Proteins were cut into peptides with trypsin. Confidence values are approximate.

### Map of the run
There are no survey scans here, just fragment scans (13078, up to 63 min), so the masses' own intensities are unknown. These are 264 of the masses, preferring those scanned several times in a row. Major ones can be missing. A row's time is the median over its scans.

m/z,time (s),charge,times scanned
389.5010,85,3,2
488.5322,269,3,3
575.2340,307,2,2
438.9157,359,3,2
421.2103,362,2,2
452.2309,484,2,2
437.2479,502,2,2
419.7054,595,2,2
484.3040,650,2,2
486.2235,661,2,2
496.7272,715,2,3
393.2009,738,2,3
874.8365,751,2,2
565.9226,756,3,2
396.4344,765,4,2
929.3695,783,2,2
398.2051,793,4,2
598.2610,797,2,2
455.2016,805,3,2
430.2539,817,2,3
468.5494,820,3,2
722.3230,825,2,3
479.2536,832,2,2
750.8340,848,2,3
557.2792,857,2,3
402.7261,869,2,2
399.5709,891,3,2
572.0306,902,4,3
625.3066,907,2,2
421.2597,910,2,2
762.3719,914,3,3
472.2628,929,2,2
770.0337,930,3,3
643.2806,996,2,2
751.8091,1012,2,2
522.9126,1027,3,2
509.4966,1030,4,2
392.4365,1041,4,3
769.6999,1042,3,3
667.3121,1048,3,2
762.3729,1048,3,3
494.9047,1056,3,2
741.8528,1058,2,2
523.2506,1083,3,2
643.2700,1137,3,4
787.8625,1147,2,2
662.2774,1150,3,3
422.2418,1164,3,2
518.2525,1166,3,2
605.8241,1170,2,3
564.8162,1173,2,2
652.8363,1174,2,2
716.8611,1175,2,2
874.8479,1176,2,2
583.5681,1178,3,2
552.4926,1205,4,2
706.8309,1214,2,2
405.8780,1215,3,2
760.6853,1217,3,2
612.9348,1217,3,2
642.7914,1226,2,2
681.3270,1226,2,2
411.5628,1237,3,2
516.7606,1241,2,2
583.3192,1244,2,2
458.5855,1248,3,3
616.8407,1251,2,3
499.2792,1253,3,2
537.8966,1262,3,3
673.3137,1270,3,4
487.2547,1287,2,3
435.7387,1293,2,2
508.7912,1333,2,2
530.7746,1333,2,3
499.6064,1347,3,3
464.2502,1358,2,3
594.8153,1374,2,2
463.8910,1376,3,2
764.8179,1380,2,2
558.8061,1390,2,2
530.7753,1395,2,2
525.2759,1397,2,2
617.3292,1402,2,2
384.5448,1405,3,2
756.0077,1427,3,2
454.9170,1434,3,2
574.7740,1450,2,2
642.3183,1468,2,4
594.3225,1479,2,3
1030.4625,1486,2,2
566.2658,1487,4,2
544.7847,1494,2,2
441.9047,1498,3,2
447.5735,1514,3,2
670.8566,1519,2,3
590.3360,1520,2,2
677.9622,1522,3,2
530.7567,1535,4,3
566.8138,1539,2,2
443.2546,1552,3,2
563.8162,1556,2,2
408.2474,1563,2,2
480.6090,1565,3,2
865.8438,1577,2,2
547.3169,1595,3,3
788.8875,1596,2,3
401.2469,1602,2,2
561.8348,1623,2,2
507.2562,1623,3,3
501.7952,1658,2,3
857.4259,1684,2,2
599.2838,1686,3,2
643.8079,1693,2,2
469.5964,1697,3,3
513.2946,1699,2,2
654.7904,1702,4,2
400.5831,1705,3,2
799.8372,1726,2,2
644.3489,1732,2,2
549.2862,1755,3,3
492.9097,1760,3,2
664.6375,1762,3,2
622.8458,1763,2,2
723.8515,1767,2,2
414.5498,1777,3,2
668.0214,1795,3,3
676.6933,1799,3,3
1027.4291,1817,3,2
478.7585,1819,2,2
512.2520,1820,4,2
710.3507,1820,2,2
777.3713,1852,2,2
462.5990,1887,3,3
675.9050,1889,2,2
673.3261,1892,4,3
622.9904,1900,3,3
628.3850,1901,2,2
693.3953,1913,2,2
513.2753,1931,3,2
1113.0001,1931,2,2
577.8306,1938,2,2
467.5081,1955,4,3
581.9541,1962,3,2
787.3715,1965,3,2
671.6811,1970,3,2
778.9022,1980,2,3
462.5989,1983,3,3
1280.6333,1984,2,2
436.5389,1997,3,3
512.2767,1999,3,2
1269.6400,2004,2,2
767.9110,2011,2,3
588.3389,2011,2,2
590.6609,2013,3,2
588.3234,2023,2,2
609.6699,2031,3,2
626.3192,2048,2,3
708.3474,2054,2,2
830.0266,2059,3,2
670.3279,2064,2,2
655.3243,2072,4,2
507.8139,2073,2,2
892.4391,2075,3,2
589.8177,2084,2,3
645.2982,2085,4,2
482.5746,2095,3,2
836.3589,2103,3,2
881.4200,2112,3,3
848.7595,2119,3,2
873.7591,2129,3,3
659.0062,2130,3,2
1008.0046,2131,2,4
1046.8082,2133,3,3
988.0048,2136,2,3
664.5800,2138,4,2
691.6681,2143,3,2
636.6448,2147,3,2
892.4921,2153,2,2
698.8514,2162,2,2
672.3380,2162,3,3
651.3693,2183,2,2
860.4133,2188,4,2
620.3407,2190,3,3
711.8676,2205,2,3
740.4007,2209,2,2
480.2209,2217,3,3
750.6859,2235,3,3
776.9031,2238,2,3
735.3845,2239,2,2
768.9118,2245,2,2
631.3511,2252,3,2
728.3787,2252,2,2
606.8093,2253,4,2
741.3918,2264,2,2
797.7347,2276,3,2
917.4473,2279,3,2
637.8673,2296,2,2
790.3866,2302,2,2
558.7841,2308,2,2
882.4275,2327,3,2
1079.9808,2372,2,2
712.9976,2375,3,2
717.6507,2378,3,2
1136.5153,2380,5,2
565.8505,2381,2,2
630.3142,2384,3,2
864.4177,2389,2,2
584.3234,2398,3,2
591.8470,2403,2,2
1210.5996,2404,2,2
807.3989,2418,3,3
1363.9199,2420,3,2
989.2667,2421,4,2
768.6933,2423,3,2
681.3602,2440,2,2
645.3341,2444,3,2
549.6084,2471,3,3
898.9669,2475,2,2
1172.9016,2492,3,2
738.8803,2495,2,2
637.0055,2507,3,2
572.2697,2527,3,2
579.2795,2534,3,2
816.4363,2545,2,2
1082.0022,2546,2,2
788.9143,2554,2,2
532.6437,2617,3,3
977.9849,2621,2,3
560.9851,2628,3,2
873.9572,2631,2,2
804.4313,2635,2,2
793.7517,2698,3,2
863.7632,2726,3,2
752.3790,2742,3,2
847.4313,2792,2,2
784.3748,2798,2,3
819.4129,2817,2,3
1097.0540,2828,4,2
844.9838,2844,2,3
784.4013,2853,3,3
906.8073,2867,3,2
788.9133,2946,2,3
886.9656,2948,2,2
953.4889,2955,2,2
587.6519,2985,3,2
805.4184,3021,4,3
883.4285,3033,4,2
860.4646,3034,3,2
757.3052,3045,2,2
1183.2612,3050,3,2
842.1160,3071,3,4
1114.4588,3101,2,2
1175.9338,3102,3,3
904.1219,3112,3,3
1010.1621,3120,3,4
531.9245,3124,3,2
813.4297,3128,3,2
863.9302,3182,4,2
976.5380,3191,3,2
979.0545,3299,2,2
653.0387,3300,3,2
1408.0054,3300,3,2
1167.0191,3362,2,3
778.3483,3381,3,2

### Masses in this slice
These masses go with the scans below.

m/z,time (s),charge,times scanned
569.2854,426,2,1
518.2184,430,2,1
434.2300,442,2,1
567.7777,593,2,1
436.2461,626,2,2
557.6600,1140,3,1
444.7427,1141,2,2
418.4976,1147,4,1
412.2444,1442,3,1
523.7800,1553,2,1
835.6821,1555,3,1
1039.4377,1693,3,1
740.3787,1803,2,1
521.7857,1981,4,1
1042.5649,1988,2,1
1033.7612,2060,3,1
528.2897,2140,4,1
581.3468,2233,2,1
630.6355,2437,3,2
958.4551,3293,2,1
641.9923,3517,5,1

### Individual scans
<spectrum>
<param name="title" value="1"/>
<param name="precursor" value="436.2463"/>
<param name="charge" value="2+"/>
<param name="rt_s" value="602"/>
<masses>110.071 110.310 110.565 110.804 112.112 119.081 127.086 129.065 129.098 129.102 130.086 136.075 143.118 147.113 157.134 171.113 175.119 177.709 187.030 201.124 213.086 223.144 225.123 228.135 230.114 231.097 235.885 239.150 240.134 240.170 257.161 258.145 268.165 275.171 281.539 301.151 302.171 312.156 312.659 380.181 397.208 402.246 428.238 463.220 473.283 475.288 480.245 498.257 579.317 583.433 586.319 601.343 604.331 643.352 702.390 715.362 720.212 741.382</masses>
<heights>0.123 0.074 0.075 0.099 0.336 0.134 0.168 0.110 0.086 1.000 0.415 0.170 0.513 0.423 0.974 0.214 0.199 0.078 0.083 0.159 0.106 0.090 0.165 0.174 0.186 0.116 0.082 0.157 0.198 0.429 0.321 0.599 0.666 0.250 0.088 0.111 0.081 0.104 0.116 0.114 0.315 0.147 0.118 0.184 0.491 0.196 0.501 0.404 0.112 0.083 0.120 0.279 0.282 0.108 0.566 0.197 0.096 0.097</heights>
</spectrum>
What it could be:
#1 [Delta:H(2)C(2)]-LQETVQK - good, 90%
Assigned peaks: {"147.113": "y1", "275.171": "y2", "475.288": "y4", "604.331": "y5", "268.165": "b2", "397.208": "b3", "498.257": "b4", "129.102": "y1-18", "130.086": "y1-17", "257.161": "y2-18", "258.145": "y2-17", "586.319": "y5-18", "715.362": "y6-17", "380.181": "b3-17", "480.245": "b4-18", "579.317": "b5-18", "112.112": "a1", "240.170": "a2"}

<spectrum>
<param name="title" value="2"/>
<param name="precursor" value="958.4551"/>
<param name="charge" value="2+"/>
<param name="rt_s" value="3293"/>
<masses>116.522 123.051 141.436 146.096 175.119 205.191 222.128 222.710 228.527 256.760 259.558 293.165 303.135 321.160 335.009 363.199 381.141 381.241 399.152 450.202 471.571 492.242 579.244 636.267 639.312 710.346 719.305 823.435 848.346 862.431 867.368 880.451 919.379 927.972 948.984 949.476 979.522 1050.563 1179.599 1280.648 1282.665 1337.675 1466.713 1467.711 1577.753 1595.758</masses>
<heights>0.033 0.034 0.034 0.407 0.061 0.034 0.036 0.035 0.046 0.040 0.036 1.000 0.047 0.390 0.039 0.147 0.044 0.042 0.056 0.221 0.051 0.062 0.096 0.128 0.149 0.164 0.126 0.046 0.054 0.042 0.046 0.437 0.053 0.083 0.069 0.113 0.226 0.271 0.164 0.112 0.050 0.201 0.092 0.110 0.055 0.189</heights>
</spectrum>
What it could be:
#1 [Delta:H(2)C(2)]-FFEEGTEAVGLAFESTR - fair, 65%
#2 none of these - speculative, 35%
Assigned peaks: {"175.119": "y1", "363.199": "y3", "492.242": "y4", "639.312": "y5", "710.346": "y6", "823.435": "y7", "880.451": "y8", "979.522": "y9", "1050.563": "y10", "1179.599": "y11", "1280.648": "y12", "1337.675": "y13", "1466.713": "y14", "1595.758": "y15", "321.160": "b2", "450.202": "b3", "579.244": "b4", "636.267": "b5", "1577.753": "y15-18", "719.305": "b6-18", "848.346": "b7-18", "919.379": "b8-18", "146.096": "a1", "293.165": "a2", "1467.711": "y14 13C"}

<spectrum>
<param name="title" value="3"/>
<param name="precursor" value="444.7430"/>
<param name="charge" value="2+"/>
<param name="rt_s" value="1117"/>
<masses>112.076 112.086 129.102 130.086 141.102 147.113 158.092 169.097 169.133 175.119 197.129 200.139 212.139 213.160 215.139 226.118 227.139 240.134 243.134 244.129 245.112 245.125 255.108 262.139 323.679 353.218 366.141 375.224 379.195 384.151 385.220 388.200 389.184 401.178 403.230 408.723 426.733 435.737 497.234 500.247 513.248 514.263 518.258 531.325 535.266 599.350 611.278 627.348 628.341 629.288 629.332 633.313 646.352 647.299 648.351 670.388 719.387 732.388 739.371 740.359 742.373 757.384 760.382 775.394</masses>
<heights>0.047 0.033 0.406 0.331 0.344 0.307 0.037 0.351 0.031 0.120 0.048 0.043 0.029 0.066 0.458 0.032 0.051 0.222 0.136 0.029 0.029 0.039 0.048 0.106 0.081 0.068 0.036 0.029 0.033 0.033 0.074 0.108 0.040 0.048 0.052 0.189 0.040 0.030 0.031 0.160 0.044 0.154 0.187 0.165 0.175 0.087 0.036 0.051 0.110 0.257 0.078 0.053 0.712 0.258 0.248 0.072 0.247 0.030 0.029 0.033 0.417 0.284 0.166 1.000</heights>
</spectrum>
What it could be:
#1 LEDRLDK - firm, 99%
Assigned peaks: {"147.113": "y1", "262.139": "y2", "375.224": "y3", "531.325": "y4", "646.352": "y5", "323.679": "y5^2", "775.394": "y6", "388.200": "y6^2", "243.134": "b2", "514.263": "b4", "627.348": "b5", "742.373": "b6", "129.102": "y1-18", "130.086": "y1-17", "244.129": "y2-18", "245.112": "y2-17", "628.341": "y5-18", "757.384": "y6-18", "379.195": "y6-18^2", "497.234": "b4-17", "215.139": "a2", "599.350": "a5", "435.737": "precursor-18^2", "385.220": "int(DRL)", "401.178": "int(EDR)", "500.247": "int(DRLD)", "112.086": "R-17 immonium"}

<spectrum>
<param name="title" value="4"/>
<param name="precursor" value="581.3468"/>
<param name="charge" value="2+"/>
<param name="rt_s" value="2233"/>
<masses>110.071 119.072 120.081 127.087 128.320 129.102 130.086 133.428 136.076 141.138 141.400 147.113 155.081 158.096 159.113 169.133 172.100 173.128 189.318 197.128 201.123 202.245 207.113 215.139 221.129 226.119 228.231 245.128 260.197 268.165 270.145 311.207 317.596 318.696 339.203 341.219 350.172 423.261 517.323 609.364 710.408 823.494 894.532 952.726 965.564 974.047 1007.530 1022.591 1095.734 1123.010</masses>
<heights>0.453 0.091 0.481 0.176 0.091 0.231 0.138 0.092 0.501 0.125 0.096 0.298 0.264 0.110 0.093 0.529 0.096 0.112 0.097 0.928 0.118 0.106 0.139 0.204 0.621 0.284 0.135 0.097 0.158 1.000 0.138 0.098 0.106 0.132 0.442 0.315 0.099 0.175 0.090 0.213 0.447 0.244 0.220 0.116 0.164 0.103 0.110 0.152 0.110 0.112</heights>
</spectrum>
What it could be:
#1 [Delta:H(2)C(2)]-IGAAITSVYLK - good, 90%
Assigned peaks: {"147.113": "y1", "260.197": "y2", "423.261": "y3", "609.364": "y5", "710.408": "y6", "823.494": "y7", "894.532": "y8", "965.564": "y9", "1022.591": "y10", "197.128": "b2", "268.165": "b3", "339.203": "b4", "129.102": "y1-18", "130.086": "y1-17", "169.133": "a2", "311.207": "a4", "215.139": "int(IT)", "350.172": "int(SVY)", "136.076": "Y immonium"}

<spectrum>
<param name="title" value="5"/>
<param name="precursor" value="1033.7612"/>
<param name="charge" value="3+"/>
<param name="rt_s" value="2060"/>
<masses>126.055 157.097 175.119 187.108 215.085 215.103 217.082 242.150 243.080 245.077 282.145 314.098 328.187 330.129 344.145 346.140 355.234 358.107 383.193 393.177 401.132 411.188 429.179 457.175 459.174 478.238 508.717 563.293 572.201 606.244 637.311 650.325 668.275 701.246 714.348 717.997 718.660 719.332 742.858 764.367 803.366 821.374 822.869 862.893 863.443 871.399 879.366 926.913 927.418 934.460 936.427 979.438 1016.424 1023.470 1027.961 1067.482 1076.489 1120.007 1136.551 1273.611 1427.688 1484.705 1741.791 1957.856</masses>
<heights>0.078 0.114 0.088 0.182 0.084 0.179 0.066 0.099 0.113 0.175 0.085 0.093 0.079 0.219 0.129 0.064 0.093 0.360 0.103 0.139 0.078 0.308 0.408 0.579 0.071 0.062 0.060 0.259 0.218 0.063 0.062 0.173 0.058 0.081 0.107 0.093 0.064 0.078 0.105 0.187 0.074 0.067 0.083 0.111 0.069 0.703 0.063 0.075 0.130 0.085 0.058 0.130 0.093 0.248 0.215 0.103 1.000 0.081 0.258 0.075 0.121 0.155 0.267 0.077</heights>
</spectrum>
What it could be:
#1 C[Pyro-carbamidomethyl]VDVDEC[Carbamidomethyl]SPPSEPC[Carbamidomethyl]GPGHLC[Carbamidomethyl]VNSPGSFR - fair, 75%
#2 none of these - speculative, 25%
Assigned peaks: {"175.119": "y1", "563.293": "y5", "650.325": "y6", "764.367": "y7", "863.443": "y8", "1023.470": "y9", "1136.551": "y10", "1273.611": "y11", "637.311": "y11^2", "1427.688": "y13", "714.348": "y13^2", "1484.705": "y14", "742.858": "y14^2", "822.869": "y15^2", "1741.791": "y16", "871.399": "y16^2", "1957.856": "y18", "979.438": "y18^2", "1027.961": "y19^2", "1076.489": "y20^2", "1120.007": "y21^2", "243.080": "b2", "358.107": "b3", "457.175": "b4", "572.201": "b5", "701.246": "b6", "862.893": "y16-17^2", "926.913": "y17-18^2", "1067.482": "y20-18^2", "215.085": "a2", "429.179": "a4", "187.108": "int(VD-28)", "215.103": "int(VD)", "217.082": "int(SE)", "245.077": "int(DE)", "282.145": "int(SPP)", "330.129": "int(DVD)", "344.145": "int(VDE)", "411.188": "int(PPSE)", "459.174": "int(DVDE)", "606.244": "int(PC[Carbamidomethyl]GPGH)", "668.275": "int(PPSEPC[Carbamidomethyl])", "927.418": "y17-18^2 13C"}

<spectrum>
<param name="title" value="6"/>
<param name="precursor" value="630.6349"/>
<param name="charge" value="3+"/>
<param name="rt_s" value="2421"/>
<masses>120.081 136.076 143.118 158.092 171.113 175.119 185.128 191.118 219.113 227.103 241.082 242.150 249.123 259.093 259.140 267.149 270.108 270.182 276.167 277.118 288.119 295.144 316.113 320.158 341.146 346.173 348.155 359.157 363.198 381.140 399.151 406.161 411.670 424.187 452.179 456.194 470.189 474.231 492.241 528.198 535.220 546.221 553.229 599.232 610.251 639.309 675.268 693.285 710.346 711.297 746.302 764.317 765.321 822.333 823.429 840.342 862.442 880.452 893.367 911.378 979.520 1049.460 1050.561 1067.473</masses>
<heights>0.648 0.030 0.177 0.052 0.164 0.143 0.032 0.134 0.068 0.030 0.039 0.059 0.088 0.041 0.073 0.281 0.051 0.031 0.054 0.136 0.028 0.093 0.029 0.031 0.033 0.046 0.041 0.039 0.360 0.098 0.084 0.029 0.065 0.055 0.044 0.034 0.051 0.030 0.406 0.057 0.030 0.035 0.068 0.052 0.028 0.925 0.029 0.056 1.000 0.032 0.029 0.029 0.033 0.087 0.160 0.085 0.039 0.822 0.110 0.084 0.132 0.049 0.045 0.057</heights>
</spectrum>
What it could be:
#1 FFEEGTEAVGLAFESTR - firm, 99%
Assigned peaks: {"175.119": "y1", "276.167": "y2", "363.198": "y3", "492.241": "y4", "639.309": "y5", "320.158": "y5^2", "710.346": "y6", "823.429": "y7", "880.452": "y8", "979.520": "y9", "1050.561": "y10", "295.144": "b2", "424.187": "b3", "553.229": "b4", "610.251": "b5", "711.297": "b6", "840.342": "b7", "911.378": "b8", "1067.473": "b10", "158.092": "y1-17", "259.140": "y2-17", "346.173": "y3-17", "474.231": "y4-18", "862.442": "y8-18", "535.220": "b4-18", "693.285": "b6-18", "822.333": "b7-18", "893.367": "b8-18", "1049.460": "b10-18", "267.149": "a2", "143.118": "int(AV-28)", "171.113": "int(AV)", "185.128": "int(LA)", "191.118": "int(AF-28)", "219.113": "int(AF)", "241.082": "int(EE-18)", "242.150": "int(GLA)", "249.123": "int(FE-28)", "259.093": "int(EE)", "270.108": "int(EGT-18)", "270.182": "int(VGL)", "277.118": "int(FE)", "288.119": "int(EGT)", "316.113": "int(EEG)", "348.155": "int(AFE)", "359.157": "int(GTEA)", "406.161": "int(FEE)", "120.081": "F immonium"}

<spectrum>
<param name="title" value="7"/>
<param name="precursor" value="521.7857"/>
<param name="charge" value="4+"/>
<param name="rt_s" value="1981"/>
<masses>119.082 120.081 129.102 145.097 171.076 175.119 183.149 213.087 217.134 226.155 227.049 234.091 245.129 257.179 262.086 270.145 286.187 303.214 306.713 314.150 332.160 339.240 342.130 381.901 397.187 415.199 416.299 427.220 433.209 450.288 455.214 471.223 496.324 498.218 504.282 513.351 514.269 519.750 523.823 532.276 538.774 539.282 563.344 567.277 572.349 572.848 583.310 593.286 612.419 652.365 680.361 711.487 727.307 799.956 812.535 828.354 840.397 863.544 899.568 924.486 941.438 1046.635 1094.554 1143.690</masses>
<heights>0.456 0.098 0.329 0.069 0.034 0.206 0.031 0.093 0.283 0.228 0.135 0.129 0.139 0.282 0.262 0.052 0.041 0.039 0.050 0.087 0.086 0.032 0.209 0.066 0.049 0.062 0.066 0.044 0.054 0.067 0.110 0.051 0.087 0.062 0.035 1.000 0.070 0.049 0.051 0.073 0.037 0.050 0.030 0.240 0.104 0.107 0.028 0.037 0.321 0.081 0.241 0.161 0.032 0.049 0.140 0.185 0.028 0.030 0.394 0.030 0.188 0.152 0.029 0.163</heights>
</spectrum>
What it could be:
#1 TC[Carbamidomethyl]PKPDELPFSTVVPLKR - firm, 99%
Assigned peaks: {"175.119": "y1", "303.214": "y2", "416.299": "y3", "513.351": "y4", "257.179": "y4^2", "612.419": "y5", "306.713": "y5^2", "711.487": "y6", "812.535": "y7", "899.568": "y8", "450.288": "y8^2", "1046.635": "y9", "523.823": "y9^2", "1143.690": "y10", "572.349": "y10^2", "381.901": "y10^3", "262.086": "b2", "828.354": "b7", "941.438": "b8", "471.223": "b8^2", "519.750": "b9^2", "593.286": "b10^2", "286.187": "y2-17", "496.324": "y4-17", "563.344": "y10-18^2", "234.091": "a2", "213.087": "int(PD)", "217.134": "int(PF-28)", "226.155": "int(PK)", "245.129": "int(PF)", "314.150": "int(PFS-18)", "332.160": "int(PFS)", "339.240": "int(PLK)", "342.130": "int(PDE)", "433.209": "int(PFST)", "455.214": "int(PDEL)", "532.276": "int(PFSTV)", "567.277": "int(PKPDE)", "680.361": "int(PKPDEL)", "120.081": "F immonium", "572.848": "y10^2 13C"}

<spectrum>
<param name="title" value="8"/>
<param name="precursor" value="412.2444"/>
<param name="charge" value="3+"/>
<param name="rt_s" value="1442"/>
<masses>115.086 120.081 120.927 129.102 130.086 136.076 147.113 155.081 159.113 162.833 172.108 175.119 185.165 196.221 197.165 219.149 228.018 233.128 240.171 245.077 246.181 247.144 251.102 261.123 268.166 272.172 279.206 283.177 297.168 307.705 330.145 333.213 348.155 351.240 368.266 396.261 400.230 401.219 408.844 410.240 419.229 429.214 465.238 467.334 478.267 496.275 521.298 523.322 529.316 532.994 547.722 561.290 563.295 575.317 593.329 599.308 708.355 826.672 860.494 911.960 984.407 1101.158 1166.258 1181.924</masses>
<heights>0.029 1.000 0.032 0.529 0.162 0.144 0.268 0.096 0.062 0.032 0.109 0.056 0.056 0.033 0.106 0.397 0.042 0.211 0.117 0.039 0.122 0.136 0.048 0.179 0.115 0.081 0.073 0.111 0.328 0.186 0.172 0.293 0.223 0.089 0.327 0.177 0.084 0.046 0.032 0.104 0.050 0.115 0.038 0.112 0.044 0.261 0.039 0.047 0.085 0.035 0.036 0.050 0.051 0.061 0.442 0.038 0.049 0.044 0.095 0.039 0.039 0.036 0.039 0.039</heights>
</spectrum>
What it could be:
#1 FVKPGIPYSVK - firm, 99%
Assigned peaks: {"147.113": "y1", "246.181": "y2", "333.213": "y3", "496.275": "y4", "593.329": "y5", "297.168": "y5^2", "860.494": "y8", "247.144": "b2", "529.316": "b5", "129.102": "y1-18", "130.086": "y1-17", "478.267": "y4-18", "575.317": "y5-18", "219.149": "a2", "155.081": "int(PG)", "233.128": "int(PY-28)", "251.102": "int(YS)", "261.123": "int(PY)", "268.166": "int(PGI)", "283.177": "int(KPG)", "330.145": "int(PYS-18)", "348.155": "int(PYS)", "396.261": "int(KPGI)", "120.081": "F immonium", "136.076": "Y immonium"}

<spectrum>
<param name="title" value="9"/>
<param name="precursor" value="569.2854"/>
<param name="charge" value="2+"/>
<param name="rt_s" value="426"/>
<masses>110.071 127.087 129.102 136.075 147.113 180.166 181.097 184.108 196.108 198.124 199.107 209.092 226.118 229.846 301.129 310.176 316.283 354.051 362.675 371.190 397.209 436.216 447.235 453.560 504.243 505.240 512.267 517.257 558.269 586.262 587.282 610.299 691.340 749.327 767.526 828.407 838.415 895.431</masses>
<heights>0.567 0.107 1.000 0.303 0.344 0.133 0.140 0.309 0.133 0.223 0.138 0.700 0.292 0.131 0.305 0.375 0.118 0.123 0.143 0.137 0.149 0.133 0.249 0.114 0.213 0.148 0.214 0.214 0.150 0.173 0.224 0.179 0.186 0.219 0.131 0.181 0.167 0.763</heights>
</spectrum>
What it could be:
#1 NKGDLYHYK - firm, 99%
Assigned peaks: {"147.113": "y1", "310.176": "y2", "447.235": "y3", "610.299": "y4", "838.415": "y6", "895.431": "y7", "512.267": "y8^2", "691.340": "b6", "828.407": "b7", "129.102": "y1-18", "226.118": "b2-17", "301.129": "int(YH)", "110.071": "H immonium", "136.075": "Y immonium"}

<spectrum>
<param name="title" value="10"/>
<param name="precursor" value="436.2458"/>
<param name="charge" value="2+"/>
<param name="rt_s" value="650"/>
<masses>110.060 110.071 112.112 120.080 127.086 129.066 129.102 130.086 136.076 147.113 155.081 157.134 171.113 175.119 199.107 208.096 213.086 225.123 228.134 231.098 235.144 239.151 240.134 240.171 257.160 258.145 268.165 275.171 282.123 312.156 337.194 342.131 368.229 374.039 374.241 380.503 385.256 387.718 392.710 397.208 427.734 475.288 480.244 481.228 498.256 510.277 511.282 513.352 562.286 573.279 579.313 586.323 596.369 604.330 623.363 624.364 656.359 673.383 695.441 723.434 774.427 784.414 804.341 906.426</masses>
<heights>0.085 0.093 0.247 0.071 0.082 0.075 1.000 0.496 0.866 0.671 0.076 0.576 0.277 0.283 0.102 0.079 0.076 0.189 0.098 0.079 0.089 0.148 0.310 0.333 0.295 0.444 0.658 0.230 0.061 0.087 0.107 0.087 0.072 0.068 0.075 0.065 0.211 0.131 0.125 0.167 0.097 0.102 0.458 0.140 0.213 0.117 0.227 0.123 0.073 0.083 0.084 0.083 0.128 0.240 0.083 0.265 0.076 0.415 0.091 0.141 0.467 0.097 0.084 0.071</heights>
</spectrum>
The same precursor as scan 1. Shared peaks include scan 1's b2, b3, b4, y1, y2, y4 and y5.
What it could be:
#1 [Delta:H(2)C(2)]-LQETVQK - good, 90%
Assigned peaks: {"147.113": "y1", "275.171": "y2", "374.241": "y3", "475.288": "y4", "604.330": "y5", "268.165": "b2", "397.208": "b3", "498.256": "b4", "129.102": "y1-18", "130.086": "y1-17", "257.160": "y2-18", "258.145": "y2-17", "586.323": "y5-18", "480.244": "b4-18", "481.228": "b4-17", "579.313": "b5-18", "112.112": "a1", "240.171": "a2", "427.734": "precursor-17^2"}

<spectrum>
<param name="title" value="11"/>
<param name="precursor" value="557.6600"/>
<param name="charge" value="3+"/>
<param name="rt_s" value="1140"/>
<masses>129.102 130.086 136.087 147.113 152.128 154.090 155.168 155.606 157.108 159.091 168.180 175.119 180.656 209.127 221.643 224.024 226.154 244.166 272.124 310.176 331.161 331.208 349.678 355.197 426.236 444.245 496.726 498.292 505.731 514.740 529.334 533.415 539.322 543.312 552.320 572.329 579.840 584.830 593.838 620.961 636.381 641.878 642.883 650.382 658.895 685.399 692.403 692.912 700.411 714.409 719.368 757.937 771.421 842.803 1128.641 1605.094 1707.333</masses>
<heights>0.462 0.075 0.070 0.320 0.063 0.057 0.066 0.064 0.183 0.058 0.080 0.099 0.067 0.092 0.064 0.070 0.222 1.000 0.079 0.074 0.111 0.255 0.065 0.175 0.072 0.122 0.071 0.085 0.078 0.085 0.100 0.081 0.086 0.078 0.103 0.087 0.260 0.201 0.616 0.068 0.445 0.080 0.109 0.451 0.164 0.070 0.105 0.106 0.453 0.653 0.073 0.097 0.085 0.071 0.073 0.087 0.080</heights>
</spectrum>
What it could be:
#1 RPPRPPSPISTIQPK - good, 90%
Assigned peaks: {"147.113": "y1", "244.166": "y2", "757.937": "y14^2", "543.312": "b10^2", "593.838": "b11^2", "650.382": "b12^2", "714.409": "b13^2", "129.102": "y1-18", "130.086": "y1-17", "226.154": "y2-18", "355.197": "y3-17", "700.411": "y13-18^2", "771.421": "b7-17", "584.830": "b11-18^2"}

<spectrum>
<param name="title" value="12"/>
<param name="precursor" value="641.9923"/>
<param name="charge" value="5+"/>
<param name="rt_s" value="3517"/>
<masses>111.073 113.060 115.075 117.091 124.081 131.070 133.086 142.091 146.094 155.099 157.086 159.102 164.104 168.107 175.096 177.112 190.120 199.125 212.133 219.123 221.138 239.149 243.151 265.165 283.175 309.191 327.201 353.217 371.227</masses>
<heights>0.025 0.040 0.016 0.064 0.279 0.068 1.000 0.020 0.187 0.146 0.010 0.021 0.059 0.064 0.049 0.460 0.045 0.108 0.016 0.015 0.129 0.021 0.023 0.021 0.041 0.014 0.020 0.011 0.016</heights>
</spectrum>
What it could be: none found

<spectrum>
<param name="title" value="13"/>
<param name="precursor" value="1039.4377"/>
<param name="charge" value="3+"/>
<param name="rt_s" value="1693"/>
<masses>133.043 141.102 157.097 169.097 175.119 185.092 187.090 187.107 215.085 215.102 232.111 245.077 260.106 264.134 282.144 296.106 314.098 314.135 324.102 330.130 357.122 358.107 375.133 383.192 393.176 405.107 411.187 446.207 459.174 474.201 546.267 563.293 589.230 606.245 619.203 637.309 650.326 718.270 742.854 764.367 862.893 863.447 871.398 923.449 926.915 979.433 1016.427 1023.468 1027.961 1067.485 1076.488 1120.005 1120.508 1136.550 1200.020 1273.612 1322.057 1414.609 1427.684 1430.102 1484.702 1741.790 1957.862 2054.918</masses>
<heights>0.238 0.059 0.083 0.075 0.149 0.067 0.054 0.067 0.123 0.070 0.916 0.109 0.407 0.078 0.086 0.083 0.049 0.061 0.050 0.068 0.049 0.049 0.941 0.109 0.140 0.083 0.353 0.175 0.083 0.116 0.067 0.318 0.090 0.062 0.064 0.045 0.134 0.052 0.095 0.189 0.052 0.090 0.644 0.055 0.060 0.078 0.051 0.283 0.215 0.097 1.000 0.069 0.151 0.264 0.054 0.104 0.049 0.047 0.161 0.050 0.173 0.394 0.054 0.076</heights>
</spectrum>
What it could be:
#1 C[Carbamidomethyl]VDVDEC[Carbamidomethyl]SPPSEPC[Carbamidomethyl]GPGHLC[Carbamidomethyl]VNSPGSFR - firm, 99%
Assigned peaks: {"175.119": "y1", "563.293": "y5", "650.326": "y6", "764.367": "y7", "1023.468": "y9", "1136.550": "y10", "1273.612": "y11", "637.309": "y11^2", "1427.684": "y13", "1484.702": "y14", "742.854": "y14^2", "1741.790": "y16", "871.398": "y16^2", "1957.862": "y18", "979.433": "y18^2", "2054.918": "y19", "1027.961": "y19^2", "1076.488": "y20^2", "1120.005": "y21^2", "1200.020": "y22^2", "1322.057": "y24^2", "260.106": "b2", "375.133": "b3", "474.201": "b4", "589.230": "b5", "718.270": "b6", "546.267": "y5-17", "862.893": "y16-17^2", "926.915": "y17-18^2", "1067.485": "y20-18^2", "357.122": "b3-18", "133.043": "a1", "232.111": "a2", "446.207": "a4", "157.097": "int(SP-28)", "185.092": "int(SP)", "187.107": "int(VD-28)", "215.102": "int(VD)", "245.077": "int(DE)", "264.134": "int(SPP-18)", "282.144": "int(SPP)", "314.135": "int(PSE)", "330.130": "int(DVD)", "405.107": "int(DEC[Carbamidomethyl])", "411.187": "int(PPSE)", "459.174": "int(DVDE)", "606.245": "int(PC[Carbamidomethyl]GPGH)", "1120.508": "y21^2 13C"}

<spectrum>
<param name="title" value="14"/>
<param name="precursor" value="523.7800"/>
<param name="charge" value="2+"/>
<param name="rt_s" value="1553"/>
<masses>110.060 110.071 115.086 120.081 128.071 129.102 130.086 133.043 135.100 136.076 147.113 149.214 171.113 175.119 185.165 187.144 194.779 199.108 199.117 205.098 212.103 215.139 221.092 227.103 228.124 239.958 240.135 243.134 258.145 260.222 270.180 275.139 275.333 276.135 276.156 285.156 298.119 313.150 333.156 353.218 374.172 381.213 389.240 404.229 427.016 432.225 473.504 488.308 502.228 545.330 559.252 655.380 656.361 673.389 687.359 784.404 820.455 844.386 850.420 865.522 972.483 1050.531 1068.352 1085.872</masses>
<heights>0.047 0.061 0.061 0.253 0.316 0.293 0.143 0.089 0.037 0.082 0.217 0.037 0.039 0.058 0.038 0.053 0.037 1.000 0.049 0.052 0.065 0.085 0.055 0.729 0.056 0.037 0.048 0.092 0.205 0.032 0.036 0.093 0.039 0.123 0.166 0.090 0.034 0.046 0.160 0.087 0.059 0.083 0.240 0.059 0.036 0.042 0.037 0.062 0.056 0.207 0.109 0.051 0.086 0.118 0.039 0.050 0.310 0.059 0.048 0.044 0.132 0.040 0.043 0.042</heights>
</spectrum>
What it could be:
#1 [Delta:H(2)C(2)]-AEFQGVLEK - good, 90%
Assigned peaks: {"147.113": "y1", "276.156": "y2", "389.240": "y3", "488.308": "y4", "545.330": "y5", "673.389": "y6", "820.455": "y7", "227.103": "b2", "374.172": "b3", "502.228": "b4", "559.252": "b5", "129.102": "y1-18", "130.086": "y1-17", "258.145": "y2-18", "655.380": "y6-18", "656.361": "y6-17", "199.108": "a2", "215.139": "int(LE-28)", "243.134": "int(LE)", "270.180": "int(GVL)", "276.135": "int(FQ)", "285.156": "int(QGV)", "333.156": "int(FQG)", "432.225": "int(FQGV)", "120.081": "F immonium"}

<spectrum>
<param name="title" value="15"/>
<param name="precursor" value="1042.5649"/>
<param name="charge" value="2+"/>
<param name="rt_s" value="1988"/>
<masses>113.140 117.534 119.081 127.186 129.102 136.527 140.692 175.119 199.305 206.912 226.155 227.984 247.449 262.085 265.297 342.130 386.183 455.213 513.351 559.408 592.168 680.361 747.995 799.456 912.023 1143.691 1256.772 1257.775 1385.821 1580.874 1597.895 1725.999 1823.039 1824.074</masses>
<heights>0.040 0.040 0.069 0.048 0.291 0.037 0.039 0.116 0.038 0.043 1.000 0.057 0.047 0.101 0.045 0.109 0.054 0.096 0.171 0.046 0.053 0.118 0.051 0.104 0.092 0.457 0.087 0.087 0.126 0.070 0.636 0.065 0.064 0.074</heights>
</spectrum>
The same neutral mass as scan 7, at another charge and at about the same time. Recurring here: that scan's b2, y1, y4 and y10.
What it could be:
#1 TC[Carbamidomethyl]PKPDELPFSTVVPLKR - good, 90%
Assigned peaks: {"175.119": "y1", "513.351": "y4", "1143.691": "y10", "1256.772": "y11", "1385.821": "y12", "1597.895": "y14", "799.456": "y14^2", "1725.999": "y15", "1823.039": "y16", "912.023": "y16^2", "262.085": "b2", "1580.874": "y14-17", "226.155": "int(PK)", "342.130": "int(PDE)", "386.183": "int(C[Carbamidomethyl]PK)", "455.213": "int(PDEL)", "680.361": "int(PKPDEL)", "1257.775": "y11 13C"}

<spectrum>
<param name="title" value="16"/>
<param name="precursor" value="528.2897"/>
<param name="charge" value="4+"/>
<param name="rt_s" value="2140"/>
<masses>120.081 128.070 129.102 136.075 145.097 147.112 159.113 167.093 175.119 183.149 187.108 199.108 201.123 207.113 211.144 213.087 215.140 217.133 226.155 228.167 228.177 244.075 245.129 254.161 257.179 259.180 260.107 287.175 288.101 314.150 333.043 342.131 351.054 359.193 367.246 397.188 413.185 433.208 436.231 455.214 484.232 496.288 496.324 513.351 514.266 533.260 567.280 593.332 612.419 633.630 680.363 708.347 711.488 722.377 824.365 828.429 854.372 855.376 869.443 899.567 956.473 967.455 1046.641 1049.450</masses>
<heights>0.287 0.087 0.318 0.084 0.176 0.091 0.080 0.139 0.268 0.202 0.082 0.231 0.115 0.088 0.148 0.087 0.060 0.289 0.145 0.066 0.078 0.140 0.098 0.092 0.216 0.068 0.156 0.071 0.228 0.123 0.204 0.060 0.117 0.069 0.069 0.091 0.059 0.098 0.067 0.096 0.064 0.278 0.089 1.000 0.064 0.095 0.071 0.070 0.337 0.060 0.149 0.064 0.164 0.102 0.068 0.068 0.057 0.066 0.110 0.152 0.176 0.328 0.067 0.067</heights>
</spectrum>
Against scan 15, the neutral mass is about 26.01 Da heavier. Recurring here: that scan's y1 and y4. Shifted by that mass: scan 15's b2 to 288.101.
What it could be:
#1 [Delta:H(2)C(2)]-TC[Carbamidomethyl]PKPDELPFSTVVPLKR - good, 85%
#2 none of these - speculative, 15%
Assigned peaks: {"175.119": "y1", "513.351": "y4", "257.179": "y4^2", "612.419": "y5", "711.488": "y6", "899.567": "y8", "1046.641": "y9", "128.070": "b1", "288.101": "b2", "854.372": "b7", "967.455": "b8", "484.232": "b8^2", "496.324": "y4-17", "260.107": "a2", "342.131": "int(PDE)", "433.208": "int(PFST)", "455.214": "int(PDEL)", "567.280": "int(PKPDE)", "680.363": "int(PKPDEL)", "120.081": "F immonium"}

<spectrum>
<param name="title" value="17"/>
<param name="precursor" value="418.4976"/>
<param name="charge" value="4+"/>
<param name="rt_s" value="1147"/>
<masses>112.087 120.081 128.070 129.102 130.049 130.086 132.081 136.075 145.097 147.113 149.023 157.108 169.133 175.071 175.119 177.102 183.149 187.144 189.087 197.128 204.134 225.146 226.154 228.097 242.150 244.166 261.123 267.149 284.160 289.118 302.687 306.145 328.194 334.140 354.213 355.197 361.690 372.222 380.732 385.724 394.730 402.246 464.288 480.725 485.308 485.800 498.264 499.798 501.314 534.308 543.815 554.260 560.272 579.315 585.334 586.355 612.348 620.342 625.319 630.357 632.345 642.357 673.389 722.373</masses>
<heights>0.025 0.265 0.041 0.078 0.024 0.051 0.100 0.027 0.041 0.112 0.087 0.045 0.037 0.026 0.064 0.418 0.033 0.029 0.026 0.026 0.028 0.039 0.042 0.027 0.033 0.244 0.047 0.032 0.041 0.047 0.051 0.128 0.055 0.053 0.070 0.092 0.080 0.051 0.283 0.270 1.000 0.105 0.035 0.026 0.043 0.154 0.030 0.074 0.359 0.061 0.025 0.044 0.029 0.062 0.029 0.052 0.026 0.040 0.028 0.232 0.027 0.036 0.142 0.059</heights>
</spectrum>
What it could be:
#1 RPPRPPSPISTIQPK - firm, 99%
Assigned peaks: {"147.113": "y1", "244.166": "y2", "372.222": "y3", "485.308": "y4", "586.355": "y5", "673.389": "y6", "534.308": "y10^2", "302.687": "b5^2", "394.730": "b7^2", "499.798": "b9^2", "129.102": "y1-18", "130.086": "y1-17", "226.154": "y2-18", "354.213": "y3-18", "355.197": "y3-17", "328.194": "y6-18^2", "385.724": "b7-18^2", "579.315": "int(PPSPIS)", "112.087": "R-17 immonium"}

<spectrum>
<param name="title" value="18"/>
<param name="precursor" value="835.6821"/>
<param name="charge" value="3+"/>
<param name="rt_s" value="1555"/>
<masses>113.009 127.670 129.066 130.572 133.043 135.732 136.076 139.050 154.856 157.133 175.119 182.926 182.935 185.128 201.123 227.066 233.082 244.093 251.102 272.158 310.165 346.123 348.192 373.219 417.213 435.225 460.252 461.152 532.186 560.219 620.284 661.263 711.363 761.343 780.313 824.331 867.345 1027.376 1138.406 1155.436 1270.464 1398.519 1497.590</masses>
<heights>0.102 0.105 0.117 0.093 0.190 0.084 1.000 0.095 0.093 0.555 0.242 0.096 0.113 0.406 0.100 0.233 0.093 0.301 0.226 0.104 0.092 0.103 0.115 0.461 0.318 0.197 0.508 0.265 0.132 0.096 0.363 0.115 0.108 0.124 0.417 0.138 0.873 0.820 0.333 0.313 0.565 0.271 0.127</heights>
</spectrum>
What it could be:
#1 ALYSIDTEDVQDQC[Carbamidomethyl]SC[Carbamidomethyl]C[Carbamidomethyl]SPTR - firm, 99%
Assigned peaks: {"175.119": "y1", "373.219": "y3", "460.252": "y4", "620.284": "y5", "780.313": "y6", "867.345": "y7", "1027.376": "y8", "1155.436": "y9", "1270.464": "y10", "1398.519": "y11", "1497.590": "y12", "185.128": "b2", "348.192": "b3", "435.225": "b4", "1138.406": "y9-17", "417.213": "b4-18", "157.133": "a2", "201.123": "int(SI)", "244.093": "int(QD)", "251.102": "int(YS)", "346.123": "int(DTE)", "461.152": "int(DTED)", "532.186": "int(QDQC[Carbamidomethyl])", "133.043": "C(cam) immonium", "136.076": "Y immonium"}

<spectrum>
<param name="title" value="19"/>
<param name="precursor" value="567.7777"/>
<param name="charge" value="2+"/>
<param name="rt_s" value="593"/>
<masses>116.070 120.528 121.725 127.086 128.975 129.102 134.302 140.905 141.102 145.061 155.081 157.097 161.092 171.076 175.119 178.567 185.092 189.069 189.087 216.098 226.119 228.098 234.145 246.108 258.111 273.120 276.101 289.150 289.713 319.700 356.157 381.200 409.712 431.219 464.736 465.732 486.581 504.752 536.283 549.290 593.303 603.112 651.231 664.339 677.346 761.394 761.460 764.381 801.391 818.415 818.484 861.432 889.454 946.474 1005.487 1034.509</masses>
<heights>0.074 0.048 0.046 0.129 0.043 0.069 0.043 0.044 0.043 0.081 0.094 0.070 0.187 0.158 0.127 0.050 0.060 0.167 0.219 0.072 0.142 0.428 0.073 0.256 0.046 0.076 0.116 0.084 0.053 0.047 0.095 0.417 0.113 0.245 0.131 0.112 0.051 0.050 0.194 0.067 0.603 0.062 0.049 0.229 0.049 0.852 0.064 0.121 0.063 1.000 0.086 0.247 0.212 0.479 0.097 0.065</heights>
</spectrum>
What it could be:
#1 TSGAGPAGPYTR - firm, 99%
Assigned peaks: {"175.119": "y1", "536.283": "y4", "593.303": "y5", "664.339": "y6", "761.394": "y7", "381.200": "y7^2", "818.415": "y8", "409.712": "y8^2", "889.454": "y9", "946.474": "y10", "189.087": "b2", "246.108": "b3", "801.391": "y8-17", "464.736": "y10-18^2", "171.076": "b2-18", "228.098": "b3-18", "356.157": "b5-18", "161.092": "a2", "127.086": "int(GP-28)", "145.061": "int(SG)", "155.081": "int(GP)", "216.098": "int(SGA)", "226.119": "int(AGP)", "273.120": "int(SGAG)"}

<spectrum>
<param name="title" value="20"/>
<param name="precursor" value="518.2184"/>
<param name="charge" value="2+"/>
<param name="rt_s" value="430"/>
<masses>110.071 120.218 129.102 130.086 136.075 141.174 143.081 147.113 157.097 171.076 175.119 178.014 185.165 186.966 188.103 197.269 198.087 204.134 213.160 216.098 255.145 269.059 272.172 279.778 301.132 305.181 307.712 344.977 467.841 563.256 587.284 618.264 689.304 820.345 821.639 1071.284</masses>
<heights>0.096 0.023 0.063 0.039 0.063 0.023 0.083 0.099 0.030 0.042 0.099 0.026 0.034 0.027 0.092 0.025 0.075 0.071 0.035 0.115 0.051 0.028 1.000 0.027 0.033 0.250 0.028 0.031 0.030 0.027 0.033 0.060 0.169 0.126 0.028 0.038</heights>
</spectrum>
What it could be:
#1 NTMAAC[Carbamidomethyl]DPR - firm, 99%
Assigned peaks: {"175.119": "y1", "272.172": "y2", "618.264": "y5", "689.304": "y6", "820.345": "y7", "216.098": "b2", "255.145": "y2-17", "198.087": "b2-18", "188.103": "a2", "143.081": "int(AA)"}

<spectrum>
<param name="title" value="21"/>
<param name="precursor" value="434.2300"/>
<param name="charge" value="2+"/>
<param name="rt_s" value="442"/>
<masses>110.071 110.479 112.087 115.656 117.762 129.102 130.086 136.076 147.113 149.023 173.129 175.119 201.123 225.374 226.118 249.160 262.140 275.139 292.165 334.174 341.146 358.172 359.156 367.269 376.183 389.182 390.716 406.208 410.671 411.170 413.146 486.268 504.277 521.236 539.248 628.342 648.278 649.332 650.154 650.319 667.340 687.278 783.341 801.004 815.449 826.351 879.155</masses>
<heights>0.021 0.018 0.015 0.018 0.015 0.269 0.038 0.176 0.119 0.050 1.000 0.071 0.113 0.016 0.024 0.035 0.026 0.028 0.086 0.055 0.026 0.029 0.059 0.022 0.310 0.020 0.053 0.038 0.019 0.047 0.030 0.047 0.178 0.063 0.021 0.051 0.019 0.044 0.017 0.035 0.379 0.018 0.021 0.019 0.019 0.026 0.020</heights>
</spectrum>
What it could be: no confident match

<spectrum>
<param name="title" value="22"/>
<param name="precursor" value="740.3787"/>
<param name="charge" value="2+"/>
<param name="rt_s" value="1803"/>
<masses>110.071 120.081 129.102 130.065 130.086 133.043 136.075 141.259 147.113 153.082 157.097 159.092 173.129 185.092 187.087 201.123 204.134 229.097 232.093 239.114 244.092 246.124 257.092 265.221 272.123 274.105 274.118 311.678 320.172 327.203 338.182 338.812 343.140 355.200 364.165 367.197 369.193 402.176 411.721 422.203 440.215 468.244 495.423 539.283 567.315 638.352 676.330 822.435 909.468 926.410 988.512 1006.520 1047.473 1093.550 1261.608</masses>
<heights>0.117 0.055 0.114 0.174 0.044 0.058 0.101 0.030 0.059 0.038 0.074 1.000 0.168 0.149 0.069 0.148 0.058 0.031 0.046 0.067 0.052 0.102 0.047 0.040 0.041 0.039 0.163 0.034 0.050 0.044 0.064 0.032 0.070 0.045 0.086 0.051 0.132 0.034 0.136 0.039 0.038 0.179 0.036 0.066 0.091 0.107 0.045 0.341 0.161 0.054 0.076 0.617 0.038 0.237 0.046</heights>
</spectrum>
What it could be:
#1 LSWSPSPSAVTGYK - firm, 99%
Assigned peaks: {"147.113": "y1", "367.197": "y3", "468.244": "y4", "567.315": "y5", "638.352": "y6", "822.435": "y8", "411.721": "y8^2", "909.468": "y9", "1006.520": "y10", "1093.550": "y11", "201.123": "b2", "129.102": "y1-18", "130.086": "y1-17", "988.512": "y10-18", "369.193": "b3-18", "173.129": "a2", "157.097": "int(SP-28)", "185.092": "int(SP)", "246.124": "int(SW-28)", "272.123": "int(SPS)", "274.118": "int(SW)", "355.200": "int(PSAV)", "440.215": "int(PSPSA)", "539.283": "int(PSPSAV)", "136.075": "Y immonium", "159.092": "W immonium"}

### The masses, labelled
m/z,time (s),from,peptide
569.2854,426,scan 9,NKGDLYHYK
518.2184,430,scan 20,NTMAAC[Carbamidomethyl]DPR
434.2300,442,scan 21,unknown
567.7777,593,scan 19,TSGAGPAGPYTR
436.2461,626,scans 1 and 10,[Delta:H(2)C(2)]-LQETVQK
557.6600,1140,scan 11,RPPRPPSPISTIQPK
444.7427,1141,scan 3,LEDRLDK
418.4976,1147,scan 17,RPPRPPSPISTIQPK
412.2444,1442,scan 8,FVKPGIPYSVK
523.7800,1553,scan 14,[Delta:H(2)C(2)]-AEFQGVLEK
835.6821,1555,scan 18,ALYSIDTEDVQDQC[Carbamidomethyl]SC[Carbamidomethyl]C[Carbamidomethyl]SPTR
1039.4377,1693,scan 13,C[Carbamidomethyl]VDVDEC[Carbamidomethyl]SPPSEPC[Carbamidomethyl]GPGHLC[Carbamidomethyl]VNSPGSFR
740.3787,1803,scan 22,LSWSPSPSAVTGYK
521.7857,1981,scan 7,TC[Carbamidomethyl]PKPDELPFSTVVPLKR
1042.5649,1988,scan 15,TC[Carbamidomethyl]PKPDELPFSTVVPLKR
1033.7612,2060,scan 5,C[Pyro-carbamidomethyl]VDVDEC[Carbamidomethyl]SPPSEPC[Carbamidomethyl]GPGHLC[Carbamidomethyl]VNSPGSFR (uncertain)
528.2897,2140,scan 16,[Delta:H(2)C(2)]-TC[Carbamidomethyl]PKPDELPFSTVVPLKR
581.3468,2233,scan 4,[Delta:H(2)C(2)]-IGAAITSVYLK
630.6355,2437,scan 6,FFEEGTEAVGLAFESTR
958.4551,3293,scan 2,[Delta:H(2)C(2)]-FFEEGTEAVGLAFESTR (uncertain)
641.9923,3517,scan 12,unknown